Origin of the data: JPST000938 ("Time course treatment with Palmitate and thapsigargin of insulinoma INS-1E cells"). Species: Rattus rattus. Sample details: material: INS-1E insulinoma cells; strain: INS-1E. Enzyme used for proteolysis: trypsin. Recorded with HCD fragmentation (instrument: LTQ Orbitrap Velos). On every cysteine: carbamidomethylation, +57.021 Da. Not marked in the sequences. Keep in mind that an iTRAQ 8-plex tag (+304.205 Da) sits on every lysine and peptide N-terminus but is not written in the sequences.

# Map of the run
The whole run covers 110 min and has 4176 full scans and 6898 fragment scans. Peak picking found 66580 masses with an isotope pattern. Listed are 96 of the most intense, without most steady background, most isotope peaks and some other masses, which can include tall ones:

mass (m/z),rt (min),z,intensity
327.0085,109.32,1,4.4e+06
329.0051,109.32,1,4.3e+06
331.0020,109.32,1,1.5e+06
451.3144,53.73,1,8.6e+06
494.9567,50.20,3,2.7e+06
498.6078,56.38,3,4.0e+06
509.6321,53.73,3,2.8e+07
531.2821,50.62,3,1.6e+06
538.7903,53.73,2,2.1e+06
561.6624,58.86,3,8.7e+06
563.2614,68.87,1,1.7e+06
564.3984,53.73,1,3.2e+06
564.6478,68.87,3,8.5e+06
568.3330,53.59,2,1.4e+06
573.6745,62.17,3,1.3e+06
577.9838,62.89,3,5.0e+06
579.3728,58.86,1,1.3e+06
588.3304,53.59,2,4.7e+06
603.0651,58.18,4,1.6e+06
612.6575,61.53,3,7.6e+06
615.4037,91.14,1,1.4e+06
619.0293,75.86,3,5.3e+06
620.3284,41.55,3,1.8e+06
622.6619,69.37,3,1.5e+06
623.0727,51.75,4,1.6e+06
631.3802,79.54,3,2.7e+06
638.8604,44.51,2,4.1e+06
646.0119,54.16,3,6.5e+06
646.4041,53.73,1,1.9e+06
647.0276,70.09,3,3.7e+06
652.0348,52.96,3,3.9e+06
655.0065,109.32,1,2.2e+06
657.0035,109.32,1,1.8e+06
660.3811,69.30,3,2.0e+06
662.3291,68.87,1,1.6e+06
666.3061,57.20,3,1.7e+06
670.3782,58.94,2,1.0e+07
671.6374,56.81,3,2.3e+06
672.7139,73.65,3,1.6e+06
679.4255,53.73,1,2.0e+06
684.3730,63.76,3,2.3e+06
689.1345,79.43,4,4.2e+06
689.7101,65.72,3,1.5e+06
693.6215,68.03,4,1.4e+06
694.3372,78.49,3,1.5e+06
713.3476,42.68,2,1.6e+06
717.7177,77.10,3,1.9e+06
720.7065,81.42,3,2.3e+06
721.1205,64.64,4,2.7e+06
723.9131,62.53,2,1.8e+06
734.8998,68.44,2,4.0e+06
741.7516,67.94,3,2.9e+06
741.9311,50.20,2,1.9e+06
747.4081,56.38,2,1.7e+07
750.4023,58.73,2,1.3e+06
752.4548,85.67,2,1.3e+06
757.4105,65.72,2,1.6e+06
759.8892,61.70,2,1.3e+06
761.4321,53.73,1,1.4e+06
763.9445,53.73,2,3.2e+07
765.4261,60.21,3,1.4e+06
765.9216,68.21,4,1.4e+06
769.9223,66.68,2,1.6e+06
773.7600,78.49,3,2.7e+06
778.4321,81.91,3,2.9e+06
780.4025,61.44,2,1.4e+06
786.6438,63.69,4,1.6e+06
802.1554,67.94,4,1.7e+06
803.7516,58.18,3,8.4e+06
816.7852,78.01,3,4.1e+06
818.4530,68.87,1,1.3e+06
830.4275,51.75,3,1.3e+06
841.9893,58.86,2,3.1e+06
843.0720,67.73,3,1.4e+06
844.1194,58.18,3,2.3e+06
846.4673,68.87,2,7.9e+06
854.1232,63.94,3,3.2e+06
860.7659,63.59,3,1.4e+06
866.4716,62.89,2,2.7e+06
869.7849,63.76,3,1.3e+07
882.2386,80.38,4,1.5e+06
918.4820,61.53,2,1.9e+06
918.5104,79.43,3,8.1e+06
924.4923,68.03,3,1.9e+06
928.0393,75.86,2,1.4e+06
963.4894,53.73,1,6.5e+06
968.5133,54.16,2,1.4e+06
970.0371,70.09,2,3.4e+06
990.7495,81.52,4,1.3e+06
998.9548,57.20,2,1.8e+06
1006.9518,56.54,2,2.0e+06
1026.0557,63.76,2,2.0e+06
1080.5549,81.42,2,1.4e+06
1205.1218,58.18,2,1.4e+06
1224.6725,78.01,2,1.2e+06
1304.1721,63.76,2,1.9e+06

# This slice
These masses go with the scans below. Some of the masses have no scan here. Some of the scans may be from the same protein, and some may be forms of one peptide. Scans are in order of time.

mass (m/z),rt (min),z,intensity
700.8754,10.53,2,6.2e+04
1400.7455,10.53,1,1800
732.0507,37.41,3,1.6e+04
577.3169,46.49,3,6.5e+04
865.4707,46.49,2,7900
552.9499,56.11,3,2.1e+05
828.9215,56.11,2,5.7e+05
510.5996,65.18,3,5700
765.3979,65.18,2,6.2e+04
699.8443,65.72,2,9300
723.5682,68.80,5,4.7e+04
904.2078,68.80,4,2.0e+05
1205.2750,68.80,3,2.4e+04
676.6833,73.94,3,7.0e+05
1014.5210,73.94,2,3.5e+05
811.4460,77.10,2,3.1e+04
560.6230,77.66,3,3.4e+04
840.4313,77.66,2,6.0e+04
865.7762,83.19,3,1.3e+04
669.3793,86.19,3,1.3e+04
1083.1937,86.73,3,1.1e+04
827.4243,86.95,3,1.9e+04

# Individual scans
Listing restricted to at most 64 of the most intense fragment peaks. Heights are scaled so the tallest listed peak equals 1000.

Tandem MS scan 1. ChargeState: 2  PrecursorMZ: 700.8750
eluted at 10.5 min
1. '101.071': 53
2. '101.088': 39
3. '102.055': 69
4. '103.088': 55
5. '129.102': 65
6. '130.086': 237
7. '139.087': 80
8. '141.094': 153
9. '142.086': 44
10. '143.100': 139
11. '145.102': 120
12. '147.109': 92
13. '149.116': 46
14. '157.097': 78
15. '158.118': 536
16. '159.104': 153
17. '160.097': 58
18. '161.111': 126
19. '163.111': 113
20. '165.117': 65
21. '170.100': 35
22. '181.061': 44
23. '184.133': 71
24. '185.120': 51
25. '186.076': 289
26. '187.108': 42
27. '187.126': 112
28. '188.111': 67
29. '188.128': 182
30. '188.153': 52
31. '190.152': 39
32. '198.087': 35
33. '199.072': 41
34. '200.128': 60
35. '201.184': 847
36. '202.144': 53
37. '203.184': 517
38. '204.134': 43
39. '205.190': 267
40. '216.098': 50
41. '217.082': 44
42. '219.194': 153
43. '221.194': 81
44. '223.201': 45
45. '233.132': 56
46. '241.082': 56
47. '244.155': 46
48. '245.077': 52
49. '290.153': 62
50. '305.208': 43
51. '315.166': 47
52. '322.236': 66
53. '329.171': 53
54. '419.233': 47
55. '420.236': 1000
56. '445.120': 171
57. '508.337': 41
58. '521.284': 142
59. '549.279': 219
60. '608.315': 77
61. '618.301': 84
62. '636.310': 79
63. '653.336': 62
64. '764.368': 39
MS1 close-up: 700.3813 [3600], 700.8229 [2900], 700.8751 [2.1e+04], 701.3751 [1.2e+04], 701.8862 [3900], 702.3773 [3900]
Candidate: DESQEGK
Confidence in the match: 99%
Peak identities:
508.337 → y2
420.236 → b1
549.279 → b2
636.310 → b3
764.368 → b4
618.301 → b3-H2O
521.284 → a2
608.315 → a3
101.071 → immonium Q
102.055 → immonium E
305.208 → intact tag

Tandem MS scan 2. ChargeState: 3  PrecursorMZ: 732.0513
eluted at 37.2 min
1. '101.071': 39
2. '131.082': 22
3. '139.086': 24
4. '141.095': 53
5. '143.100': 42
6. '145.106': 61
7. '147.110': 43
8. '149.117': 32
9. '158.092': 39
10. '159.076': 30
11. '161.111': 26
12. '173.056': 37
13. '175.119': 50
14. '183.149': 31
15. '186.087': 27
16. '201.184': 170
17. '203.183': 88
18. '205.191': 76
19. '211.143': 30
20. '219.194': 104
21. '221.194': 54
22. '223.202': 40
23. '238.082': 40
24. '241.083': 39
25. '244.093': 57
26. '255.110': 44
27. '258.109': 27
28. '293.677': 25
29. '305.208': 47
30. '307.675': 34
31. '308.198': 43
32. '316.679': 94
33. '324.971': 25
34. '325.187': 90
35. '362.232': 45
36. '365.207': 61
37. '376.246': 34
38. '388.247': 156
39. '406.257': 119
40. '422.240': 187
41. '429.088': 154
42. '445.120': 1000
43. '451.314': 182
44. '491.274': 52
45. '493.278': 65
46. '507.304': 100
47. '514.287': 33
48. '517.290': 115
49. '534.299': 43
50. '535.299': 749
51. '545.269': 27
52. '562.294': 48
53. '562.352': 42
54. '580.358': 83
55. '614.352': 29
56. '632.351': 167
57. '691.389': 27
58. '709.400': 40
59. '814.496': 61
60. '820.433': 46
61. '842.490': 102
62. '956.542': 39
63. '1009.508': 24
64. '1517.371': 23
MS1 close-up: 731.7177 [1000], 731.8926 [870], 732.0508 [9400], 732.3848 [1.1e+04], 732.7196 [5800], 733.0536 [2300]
Candidate: TEPPLNASAGDQEEK
Confidence in the match: 99%
Peak identities:
451.314 → y1
580.358 → y2
709.400 → y3
1009.508 → y6
406.257 → b1
535.299 → b2
632.351 → b3
842.490 → b5
956.542 → b6
562.352 → y2-H2O
691.389 → y3-H2O
820.433 → y4-NH3
517.290 → b2-H2O
614.352 → b3-H2O
507.304 → a2
814.496 → a5
244.093 → AGD internal
308.198 → PPL internal
325.187 → PLN internal
422.240 → PPLN internal
493.278 → PPLNA internal
101.071 → immonium Q
305.208 → intact tag

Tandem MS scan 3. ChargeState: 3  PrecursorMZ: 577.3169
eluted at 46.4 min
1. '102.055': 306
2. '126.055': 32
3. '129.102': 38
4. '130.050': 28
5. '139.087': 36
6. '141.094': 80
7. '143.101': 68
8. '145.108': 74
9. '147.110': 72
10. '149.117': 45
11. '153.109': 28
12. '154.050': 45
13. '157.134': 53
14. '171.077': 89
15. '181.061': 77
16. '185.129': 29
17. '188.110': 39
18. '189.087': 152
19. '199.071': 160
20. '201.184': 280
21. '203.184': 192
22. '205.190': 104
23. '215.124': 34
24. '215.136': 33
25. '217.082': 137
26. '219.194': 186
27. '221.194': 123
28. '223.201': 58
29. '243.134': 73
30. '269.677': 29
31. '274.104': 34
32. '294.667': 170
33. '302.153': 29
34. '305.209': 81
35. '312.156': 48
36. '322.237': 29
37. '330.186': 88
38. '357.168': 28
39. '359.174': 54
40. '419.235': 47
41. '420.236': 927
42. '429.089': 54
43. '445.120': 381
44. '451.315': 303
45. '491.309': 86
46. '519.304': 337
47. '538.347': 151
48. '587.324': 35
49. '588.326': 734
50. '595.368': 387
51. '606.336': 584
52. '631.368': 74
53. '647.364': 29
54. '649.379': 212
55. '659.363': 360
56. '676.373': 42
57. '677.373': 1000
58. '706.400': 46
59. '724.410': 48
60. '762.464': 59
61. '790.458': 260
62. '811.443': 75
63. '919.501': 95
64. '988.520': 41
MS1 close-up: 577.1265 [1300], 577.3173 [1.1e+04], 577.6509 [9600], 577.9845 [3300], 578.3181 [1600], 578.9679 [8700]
Candidate: DVSALESEGSK
Confidence in the match: 99%
Peak identities:
451.315 → y1
538.347 → y2
269.677 → y2 2+
595.368 → y3
724.410 → y4
811.443 → y5
420.236 → b1
519.304 → b2
606.336 → b3
677.373 → b4
790.458 → b5
919.501 → b6
706.400 → y4-H2O
588.326 → b3-H2O
659.363 → b4-H2O
988.520 → b7-H2O
491.309 → a2
649.379 → a4
762.464 → a5
157.134 → AL-CO internal
185.129 → AL internal
189.087 → ES-CO internal
199.071 → ES-H2O internal
215.136 → LE-CO internal
217.082 → ES internal
243.134 → LE internal
274.104 → SEG internal
102.055 → immonium E
305.209 → intact tag

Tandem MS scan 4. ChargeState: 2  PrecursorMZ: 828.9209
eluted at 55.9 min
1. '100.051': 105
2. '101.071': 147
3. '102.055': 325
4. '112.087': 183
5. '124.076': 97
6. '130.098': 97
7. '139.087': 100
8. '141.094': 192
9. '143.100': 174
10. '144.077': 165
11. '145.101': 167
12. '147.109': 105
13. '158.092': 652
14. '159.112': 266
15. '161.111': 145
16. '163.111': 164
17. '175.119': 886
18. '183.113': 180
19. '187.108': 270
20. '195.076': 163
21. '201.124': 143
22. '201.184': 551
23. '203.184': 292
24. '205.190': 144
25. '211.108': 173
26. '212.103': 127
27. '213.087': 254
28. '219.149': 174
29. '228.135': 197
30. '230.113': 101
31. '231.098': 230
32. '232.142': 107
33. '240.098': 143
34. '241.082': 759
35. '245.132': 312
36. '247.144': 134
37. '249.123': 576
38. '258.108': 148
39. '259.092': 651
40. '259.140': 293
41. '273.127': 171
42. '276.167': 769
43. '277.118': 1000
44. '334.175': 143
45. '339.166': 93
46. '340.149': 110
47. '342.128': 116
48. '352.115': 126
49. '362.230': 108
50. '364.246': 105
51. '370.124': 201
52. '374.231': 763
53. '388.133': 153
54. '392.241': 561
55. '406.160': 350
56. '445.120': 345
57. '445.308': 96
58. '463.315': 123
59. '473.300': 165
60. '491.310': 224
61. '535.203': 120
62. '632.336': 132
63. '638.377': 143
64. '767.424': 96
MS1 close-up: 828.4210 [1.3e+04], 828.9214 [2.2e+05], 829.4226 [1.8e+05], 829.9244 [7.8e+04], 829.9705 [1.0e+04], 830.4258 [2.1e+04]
Candidate: SVFEEEVQETR
Confidence in the match: 99%
Peak identities:
175.119 → y1
276.167 → y2
632.336 → y5
392.241 → b1
491.310 → b2
638.377 → b3
767.424 → b4
158.092 → y1-NH3
259.140 → y2-NH3
473.300 → b2-H2O
364.246 → a1
463.315 → a2
370.124 → EEE-H2O internal
388.133 → EEE internal
406.160 → FEE internal
535.203 → FEEE internal
101.071 → immonium Q
102.055 → immonium E
112.087 → immonium R-NH3

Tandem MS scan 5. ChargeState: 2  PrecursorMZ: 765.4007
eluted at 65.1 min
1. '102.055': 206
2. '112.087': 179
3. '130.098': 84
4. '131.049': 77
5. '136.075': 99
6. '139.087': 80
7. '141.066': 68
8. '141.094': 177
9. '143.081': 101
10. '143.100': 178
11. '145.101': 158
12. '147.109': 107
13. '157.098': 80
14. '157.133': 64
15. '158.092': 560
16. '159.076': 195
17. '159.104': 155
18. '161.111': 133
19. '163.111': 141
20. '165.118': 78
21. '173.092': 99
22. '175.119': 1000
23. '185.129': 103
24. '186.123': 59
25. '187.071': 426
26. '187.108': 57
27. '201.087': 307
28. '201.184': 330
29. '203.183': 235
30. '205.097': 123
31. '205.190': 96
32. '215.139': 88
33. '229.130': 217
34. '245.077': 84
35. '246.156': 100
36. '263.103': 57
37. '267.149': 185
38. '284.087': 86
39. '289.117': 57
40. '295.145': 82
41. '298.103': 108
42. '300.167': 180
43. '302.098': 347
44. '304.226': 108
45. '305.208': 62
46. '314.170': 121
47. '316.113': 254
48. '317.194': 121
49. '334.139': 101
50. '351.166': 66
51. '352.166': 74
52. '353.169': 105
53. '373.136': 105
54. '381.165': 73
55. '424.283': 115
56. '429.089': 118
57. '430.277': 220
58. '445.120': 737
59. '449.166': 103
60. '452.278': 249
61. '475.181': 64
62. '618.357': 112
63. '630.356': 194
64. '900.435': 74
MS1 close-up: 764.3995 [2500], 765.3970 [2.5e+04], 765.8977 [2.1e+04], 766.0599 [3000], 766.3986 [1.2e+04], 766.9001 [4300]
Candidate: FFGEDAEIAAR
Confidence in the match: 99%
Peak identities:
175.119 → y1
246.156 → y2
317.194 → y3
430.277 → y4
630.356 → y6
452.278 → b1
900.435 → b5
158.092 → y1-NH3
229.130 → y2-NH3
300.167 → y3-NH3
424.283 → a1
284.087 → GED-H2O internal
298.103 → EDA-H2O internal
302.098 → GED internal
314.170 → AEI internal
316.113 → EDA internal
334.139 → FGE internal
373.136 → GEDA internal
449.166 → FGED internal
102.055 → immonium E
112.087 → immonium R-NH3
305.208 → intact tag

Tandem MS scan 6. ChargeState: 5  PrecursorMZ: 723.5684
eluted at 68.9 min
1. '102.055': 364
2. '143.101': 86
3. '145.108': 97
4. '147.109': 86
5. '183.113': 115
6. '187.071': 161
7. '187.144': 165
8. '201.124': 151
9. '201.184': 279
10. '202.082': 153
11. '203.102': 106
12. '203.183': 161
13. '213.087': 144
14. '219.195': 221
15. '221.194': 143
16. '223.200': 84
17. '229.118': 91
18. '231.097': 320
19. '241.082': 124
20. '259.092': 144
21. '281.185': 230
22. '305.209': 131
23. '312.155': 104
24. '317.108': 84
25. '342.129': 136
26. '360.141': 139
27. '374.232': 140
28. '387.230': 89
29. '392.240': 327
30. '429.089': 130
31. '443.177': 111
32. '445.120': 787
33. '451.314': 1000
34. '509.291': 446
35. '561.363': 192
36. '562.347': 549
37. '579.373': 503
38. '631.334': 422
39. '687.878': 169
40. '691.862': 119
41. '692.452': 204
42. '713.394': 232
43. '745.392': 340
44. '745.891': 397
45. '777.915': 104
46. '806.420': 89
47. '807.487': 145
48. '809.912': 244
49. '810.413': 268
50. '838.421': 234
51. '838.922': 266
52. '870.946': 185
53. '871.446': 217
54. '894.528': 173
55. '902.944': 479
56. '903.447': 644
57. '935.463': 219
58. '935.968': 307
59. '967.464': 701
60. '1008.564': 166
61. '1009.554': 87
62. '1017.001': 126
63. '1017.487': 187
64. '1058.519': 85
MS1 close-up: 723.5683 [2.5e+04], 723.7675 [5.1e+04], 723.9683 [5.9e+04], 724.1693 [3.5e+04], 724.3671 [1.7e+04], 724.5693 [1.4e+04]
Candidate: SPQRPFPM(ox)IDEGEEVTEETLNSDIQK
Confidence in the match: 99%
Peak identities:
451.314 → y1
579.373 → y2
692.452 → y3
807.487 → y4
894.528 → y5
1008.564 → y6
392.240 → b1
387.230 → b4 2+
509.291 → b6 2+
631.334 → b8 2+
687.878 → b9 2+
745.392 → b10 2+
809.912 → b11 2+
838.421 → b12 2+
902.944 → b13 2+
967.464 → b14 2+
1017.001 → b15 2+
561.363 → y2-H2O
562.347 → y2-NH3
1058.519 → b16-H2O 2+
183.113 → VT-H2O internal
187.071 → EG internal
201.124 → VT internal
202.082 → NS internal
203.102 → TE-CO internal
213.087 → TE-H2O internal
229.118 → ID internal
231.097 → TE internal
241.082 → EE-H2O internal
259.092 → EE internal
317.108 → NSD internal
342.129 → TEE-H2O internal
360.141 → TEE internal
102.055 → immonium E
305.209 → intact tag
745.891 → b10 2+ 13C
810.413 → b11 2+ 13C
838.922 → b12 2+ 13C
903.447 → b13 2+ 13C
1009.554 → y6 13C
1017.487 → b15 2+ 13C

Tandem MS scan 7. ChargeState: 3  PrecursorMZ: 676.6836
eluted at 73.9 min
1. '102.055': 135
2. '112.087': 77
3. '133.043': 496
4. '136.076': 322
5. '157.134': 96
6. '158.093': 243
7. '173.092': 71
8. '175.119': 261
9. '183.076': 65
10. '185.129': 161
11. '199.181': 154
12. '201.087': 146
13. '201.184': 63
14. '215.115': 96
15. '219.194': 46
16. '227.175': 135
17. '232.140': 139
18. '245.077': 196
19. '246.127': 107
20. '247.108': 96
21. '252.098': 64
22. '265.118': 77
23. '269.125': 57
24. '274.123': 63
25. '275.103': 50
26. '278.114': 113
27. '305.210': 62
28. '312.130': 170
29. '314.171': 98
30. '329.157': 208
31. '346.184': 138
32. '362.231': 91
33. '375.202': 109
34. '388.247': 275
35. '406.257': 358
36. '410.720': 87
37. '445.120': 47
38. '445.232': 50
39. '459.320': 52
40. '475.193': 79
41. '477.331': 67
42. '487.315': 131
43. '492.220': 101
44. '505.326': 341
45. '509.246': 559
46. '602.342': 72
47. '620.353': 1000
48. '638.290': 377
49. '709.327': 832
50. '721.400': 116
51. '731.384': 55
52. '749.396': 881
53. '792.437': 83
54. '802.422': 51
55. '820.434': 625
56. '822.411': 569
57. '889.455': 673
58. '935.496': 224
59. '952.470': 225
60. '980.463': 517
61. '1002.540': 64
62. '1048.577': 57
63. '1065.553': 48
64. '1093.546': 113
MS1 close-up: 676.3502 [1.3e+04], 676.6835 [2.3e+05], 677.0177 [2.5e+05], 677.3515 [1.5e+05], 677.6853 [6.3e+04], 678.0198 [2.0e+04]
Candidate: TVDEACLLLAEYNGR
Confidence in the match: 99%
Peak identities:
175.119 → y1
232.140 → y2
346.184 → y3
509.246 → y4
638.290 → y5
709.327 → y6
822.411 → y7
935.496 → y8
1048.577 → y9
406.257 → b1
505.326 → b2
620.353 → b3
749.396 → b4
820.434 → b5
980.463 → b6
1093.546 → b7
158.093 → y1-NH3
215.115 → y2-NH3
329.157 → y3-NH3
492.220 → y4-NH3
487.315 → b2-H2O
602.342 → b3-H2O
731.384 → b4-H2O
802.422 → b5-H2O
477.331 → a2
721.400 → a4
792.437 → a5
952.470 → a6
1065.553 → a7
157.134 → LA-CO internal
173.092 → EA-CO internal
183.076 → EA-H2O internal
185.129 → LA internal
199.181 → LL-CO internal
201.087 → EA internal
227.175 → LL internal
245.077 → DE internal
246.127 → CL-CO internal
274.123 → CL internal
278.114 → YN internal
314.171 → LAE internal
102.055 → immonium E
112.087 → immonium R-NH3
133.043 → immonium C(cam)
136.076 → immonium Y
305.210 → intact tag

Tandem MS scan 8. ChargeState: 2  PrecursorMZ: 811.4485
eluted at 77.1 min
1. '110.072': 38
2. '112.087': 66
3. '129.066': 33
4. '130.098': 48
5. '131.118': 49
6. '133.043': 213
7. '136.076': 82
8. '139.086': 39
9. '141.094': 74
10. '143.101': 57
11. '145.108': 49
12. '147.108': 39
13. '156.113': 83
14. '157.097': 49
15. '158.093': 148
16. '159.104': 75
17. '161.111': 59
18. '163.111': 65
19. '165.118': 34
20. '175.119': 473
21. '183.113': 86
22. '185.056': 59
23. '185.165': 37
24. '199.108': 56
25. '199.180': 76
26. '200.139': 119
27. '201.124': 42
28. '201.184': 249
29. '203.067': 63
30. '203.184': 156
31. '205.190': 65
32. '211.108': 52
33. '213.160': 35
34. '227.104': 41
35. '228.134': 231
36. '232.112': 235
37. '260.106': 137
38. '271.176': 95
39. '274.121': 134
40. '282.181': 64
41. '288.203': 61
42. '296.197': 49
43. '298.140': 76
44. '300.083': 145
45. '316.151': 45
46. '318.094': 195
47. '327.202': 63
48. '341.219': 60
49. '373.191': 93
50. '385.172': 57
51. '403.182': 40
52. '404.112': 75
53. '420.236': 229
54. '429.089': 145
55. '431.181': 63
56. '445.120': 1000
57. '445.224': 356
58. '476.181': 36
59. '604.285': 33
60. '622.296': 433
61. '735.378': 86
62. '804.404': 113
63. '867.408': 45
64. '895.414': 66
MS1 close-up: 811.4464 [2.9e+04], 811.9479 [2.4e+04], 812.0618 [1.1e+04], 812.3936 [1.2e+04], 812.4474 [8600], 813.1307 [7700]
Candidate: DSDLCVLNLIR
Confidence in the match: 99%
Peak identities:
175.119 → y1
288.203 → y2
420.236 → b1
622.296 → b3
735.378 → b4
895.414 → b5
158.093 → y1-NH3
271.176 → y2-NH3
604.285 → b3-H2O
867.408 → a5
298.140 → SDL-H2O internal
316.151 → SDL internal
327.202 → VLN internal
341.219 → LNL internal
373.191 → LCV internal
476.181 → SDLC internal
112.087 → immonium R-NH3
133.043 → immonium C(cam)

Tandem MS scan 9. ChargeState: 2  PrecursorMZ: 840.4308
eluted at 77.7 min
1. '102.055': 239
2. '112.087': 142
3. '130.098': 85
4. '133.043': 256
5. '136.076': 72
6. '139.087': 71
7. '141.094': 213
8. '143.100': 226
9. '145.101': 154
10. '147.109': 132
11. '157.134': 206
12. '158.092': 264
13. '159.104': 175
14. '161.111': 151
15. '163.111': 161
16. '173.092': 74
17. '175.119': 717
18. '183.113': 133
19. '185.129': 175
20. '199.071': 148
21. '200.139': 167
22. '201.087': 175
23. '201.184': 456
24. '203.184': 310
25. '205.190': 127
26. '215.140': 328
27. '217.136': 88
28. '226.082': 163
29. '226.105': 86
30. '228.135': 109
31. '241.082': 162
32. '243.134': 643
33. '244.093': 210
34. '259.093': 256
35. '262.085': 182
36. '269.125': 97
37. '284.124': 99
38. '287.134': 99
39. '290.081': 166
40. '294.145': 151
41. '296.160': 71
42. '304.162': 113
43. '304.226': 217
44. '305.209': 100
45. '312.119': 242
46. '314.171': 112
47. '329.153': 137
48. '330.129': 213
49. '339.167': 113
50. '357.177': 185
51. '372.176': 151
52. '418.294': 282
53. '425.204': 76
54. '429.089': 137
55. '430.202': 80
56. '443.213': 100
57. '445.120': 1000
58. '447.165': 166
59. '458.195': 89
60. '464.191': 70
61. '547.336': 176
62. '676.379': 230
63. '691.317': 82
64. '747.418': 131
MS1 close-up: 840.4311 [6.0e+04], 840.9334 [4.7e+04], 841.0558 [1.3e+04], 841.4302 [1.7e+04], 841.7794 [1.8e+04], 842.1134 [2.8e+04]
Candidate: LEEALENLCER
Confidence in the match: 99%
Peak identities:
175.119 → y1
304.162 → y2
464.191 → y3
691.317 → y5
418.294 → b1
547.336 → b2
676.379 → b3
747.418 → b4
158.092 → y1-NH3
287.134 → y2-NH3
447.165 → y3-NH3
102.055 → immonium E
112.087 → immonium R-NH3
133.043 → immonium C(cam)
305.209 → intact tag

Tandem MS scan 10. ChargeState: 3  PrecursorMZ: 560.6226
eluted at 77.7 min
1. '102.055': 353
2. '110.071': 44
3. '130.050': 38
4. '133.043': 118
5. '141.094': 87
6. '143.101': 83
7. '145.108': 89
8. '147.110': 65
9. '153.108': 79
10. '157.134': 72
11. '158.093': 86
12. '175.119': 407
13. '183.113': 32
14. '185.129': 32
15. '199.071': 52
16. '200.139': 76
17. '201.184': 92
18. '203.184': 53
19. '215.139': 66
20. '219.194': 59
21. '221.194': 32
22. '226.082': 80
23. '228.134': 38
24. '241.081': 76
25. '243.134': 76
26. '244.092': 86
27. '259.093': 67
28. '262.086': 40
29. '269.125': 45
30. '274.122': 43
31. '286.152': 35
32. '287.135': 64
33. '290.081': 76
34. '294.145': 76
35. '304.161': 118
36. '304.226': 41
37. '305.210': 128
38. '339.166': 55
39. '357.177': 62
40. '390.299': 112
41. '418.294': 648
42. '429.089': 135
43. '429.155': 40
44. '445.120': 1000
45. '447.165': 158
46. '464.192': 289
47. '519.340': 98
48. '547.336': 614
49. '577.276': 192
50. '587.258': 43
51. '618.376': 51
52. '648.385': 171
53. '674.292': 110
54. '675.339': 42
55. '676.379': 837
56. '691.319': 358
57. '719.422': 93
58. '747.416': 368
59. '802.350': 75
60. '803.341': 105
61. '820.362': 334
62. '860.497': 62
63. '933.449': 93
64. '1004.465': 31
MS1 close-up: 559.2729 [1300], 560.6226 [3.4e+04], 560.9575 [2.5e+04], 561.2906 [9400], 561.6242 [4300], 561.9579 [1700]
Same neutral mass as scan 9, at another charge and at about the same time. Shared peaks include that scan's b1, b2, b3, b4, y1, y2, y3 and y5.
Candidate: LEEALENLCER
Confidence in the match: 99%
Peak identities:
175.119 → y1
304.161 → y2
464.192 → y3
577.276 → y4
691.319 → y5
820.362 → y6
933.449 → y7
1004.465 → y8
418.294 → b1
547.336 → b2
676.379 → b3
747.416 → b4
860.497 → b5
158.093 → y1-NH3
286.152 → y2-H2O
287.135 → y2-NH3
447.165 → y3-NH3
674.292 → y5-NH3
802.350 → y6-H2O
803.341 → y6-NH3
390.299 → a1
519.340 → a2
648.385 → a3
719.422 → a4
157.134 → AL-CO internal
185.129 → AL internal
200.139 → NL-CO internal
215.139 → LE-CO internal
226.082 → EN-H2O internal
228.134 → NL internal
241.081 → EE-H2O internal
243.134 → LE internal
244.092 → EN internal
259.093 → EE internal
262.086 → CE-CO internal
274.122 → LC internal
290.081 → CE internal
339.166 → LEN-H2O internal
357.177 → LEN internal
102.055 → immonium E
133.043 → immonium C(cam)
305.210 → intact tag

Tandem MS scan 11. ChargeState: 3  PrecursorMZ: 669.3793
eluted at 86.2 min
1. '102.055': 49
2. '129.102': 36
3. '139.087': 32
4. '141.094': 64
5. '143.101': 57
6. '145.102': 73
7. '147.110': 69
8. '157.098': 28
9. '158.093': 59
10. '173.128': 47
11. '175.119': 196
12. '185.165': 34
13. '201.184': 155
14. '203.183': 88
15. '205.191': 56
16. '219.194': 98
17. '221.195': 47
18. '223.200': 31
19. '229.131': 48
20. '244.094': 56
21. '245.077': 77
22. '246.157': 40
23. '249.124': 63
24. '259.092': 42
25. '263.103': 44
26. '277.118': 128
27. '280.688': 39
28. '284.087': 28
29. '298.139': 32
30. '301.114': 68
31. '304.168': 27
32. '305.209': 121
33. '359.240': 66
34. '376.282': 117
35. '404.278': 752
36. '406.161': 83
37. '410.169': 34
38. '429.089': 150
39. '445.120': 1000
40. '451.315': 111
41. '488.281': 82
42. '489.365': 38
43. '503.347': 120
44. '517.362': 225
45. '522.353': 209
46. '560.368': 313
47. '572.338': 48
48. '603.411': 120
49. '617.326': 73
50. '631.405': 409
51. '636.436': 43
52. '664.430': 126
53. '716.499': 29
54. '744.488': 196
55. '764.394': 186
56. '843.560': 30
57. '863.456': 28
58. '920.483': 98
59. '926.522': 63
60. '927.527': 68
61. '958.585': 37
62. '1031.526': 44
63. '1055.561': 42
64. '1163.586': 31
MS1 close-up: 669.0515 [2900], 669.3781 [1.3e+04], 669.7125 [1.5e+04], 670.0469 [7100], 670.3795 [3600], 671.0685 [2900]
Candidate: VVGALVDQGVFEELAR
Confidence in the match: 99%
Peak identities:
175.119 → y1
246.157 → y2
359.240 → y3
488.281 → y4
617.326 → y5
764.394 → y6
863.456 → y7
920.483 → y8
1163.586 → y10
404.278 → b1
503.347 → b2
560.368 → b3
631.405 → b4
744.488 → b5
843.560 → b6
958.585 → b7
158.093 → y1-NH3
229.131 → y2-NH3
1031.526 → y9-NH3
376.282 → a1
603.411 → a4
716.499 → a5
129.102 → VG-CO internal
157.098 → VG internal
244.094 → DQ internal
249.124 → FE-CO internal
259.092 → EE internal
277.118 → FE internal
301.114 → DQG internal
304.168 → GVF internal
406.161 → FEE internal
102.055 → immonium E
305.209 → intact tag

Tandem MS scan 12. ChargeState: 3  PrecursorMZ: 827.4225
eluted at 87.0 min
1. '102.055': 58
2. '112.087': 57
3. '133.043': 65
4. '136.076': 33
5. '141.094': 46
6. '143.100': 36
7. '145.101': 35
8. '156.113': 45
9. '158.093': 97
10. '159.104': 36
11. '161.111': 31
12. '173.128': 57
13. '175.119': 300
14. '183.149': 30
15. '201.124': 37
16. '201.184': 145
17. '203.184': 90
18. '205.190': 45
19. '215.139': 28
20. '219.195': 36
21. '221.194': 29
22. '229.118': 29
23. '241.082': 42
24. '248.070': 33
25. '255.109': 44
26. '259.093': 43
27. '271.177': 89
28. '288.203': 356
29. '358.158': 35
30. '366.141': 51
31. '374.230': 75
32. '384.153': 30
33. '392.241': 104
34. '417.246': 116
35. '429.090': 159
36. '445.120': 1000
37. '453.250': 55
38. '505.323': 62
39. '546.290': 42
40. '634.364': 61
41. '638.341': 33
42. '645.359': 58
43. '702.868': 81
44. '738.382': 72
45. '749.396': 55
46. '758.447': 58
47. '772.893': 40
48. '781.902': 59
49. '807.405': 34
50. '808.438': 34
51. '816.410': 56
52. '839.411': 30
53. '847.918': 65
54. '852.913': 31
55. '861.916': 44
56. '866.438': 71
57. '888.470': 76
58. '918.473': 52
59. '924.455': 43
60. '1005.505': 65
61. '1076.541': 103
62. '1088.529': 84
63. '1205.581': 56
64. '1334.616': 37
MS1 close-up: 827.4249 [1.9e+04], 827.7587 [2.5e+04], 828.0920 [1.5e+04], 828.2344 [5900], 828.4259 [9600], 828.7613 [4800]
Candidate: SIEDRIQEEASCLVEELR
Confidence in the match: 99%
Peak identities:
175.119 → y1
288.203 → y2
417.246 → y3
546.290 → y4
645.359 → y5
758.447 → y6
918.473 → y7
1005.505 → y8
1076.541 → y9
1205.581 → y10
1334.616 → y11
866.438 → y14 2+
392.241 → b1
505.323 → b2
634.364 → b3
749.396 → b4
453.250 → b5 2+
638.341 → b8 2+
702.868 → b9 2+
738.382 → b10 2+
781.902 → b11 2+
861.916 → b12 2+
158.093 → y1-NH3
271.177 → y2-NH3
888.470 → b5-NH3
772.893 → b11-H2O 2+
852.913 → b12-H2O 2+
1088.529 → b16-NH3 2+
201.124 → VE-CO internal
229.118 → VE internal
241.082 → EE-H2O internal
248.070 → SC internal
259.093 → EE internal
358.158 → IED internal
102.055 → immonium E
112.087 → immonium R-NH3
133.043 → immonium C(cam)

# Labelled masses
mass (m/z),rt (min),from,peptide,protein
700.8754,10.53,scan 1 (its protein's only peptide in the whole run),DESQEGK,Sdhb (rests on one peptide)
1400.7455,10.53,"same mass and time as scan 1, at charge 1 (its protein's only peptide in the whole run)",DESQEGK,Sdhb (rests on one peptide)
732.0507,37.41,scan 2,TEPPLNASAGDQEEK,Hyou1
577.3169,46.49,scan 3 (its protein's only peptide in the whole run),DVSALESEGSK,Spag9 (rests on one peptide)
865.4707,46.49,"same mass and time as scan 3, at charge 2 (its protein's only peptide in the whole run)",DVSALESEGSK,Spag9 (rests on one peptide)
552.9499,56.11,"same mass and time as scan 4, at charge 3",SVFEEEVQETR,Lmnb2
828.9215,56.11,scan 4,SVFEEEVQETR,Lmnb2
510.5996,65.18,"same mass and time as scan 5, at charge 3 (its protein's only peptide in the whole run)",FFGEDAEIAAR,Msh3 (rests on one peptide)
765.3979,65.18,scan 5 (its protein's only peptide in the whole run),FFGEDAEIAAR,Msh3 (rests on one peptide)
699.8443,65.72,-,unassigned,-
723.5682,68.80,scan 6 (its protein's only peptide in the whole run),SPQRPFPM(ox)IDEGEEVTEETLNSDIQK,Swi5 (rests on one peptide)
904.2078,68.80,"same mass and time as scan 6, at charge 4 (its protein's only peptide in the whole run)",SPQRPFPM(ox)IDEGEEVTEETLNSDIQK,Swi5 (rests on one peptide)
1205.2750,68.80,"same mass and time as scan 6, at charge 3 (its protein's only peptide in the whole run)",SPQRPFPM(ox)IDEGEEVTEETLNSDIQK,Swi5 (rests on one peptide)
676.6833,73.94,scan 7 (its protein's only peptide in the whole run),TVDEACLLLAEYNGR,Rprd1b (rests on one peptide)
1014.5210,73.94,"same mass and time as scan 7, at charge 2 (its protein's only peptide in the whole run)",TVDEACLLLAEYNGR,Rprd1b (rests on one peptide)
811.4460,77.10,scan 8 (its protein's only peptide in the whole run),DSDLCVLNLIR,Fbh1 (rests on one peptide)
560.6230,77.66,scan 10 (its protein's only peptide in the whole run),LEEALENLCER,Cnpy4 (rests on one peptide)
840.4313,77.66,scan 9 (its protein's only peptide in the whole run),LEEALENLCER,Cnpy4 (rests on one peptide)
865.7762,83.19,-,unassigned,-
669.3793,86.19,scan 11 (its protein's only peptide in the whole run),VVGALVDQGVFEELAR,Tbc1d9 (rests on one peptide)
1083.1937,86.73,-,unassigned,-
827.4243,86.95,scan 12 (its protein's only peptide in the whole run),SIEDRIQEEASCLVEELR,Cyp2c55 (rests on one peptide)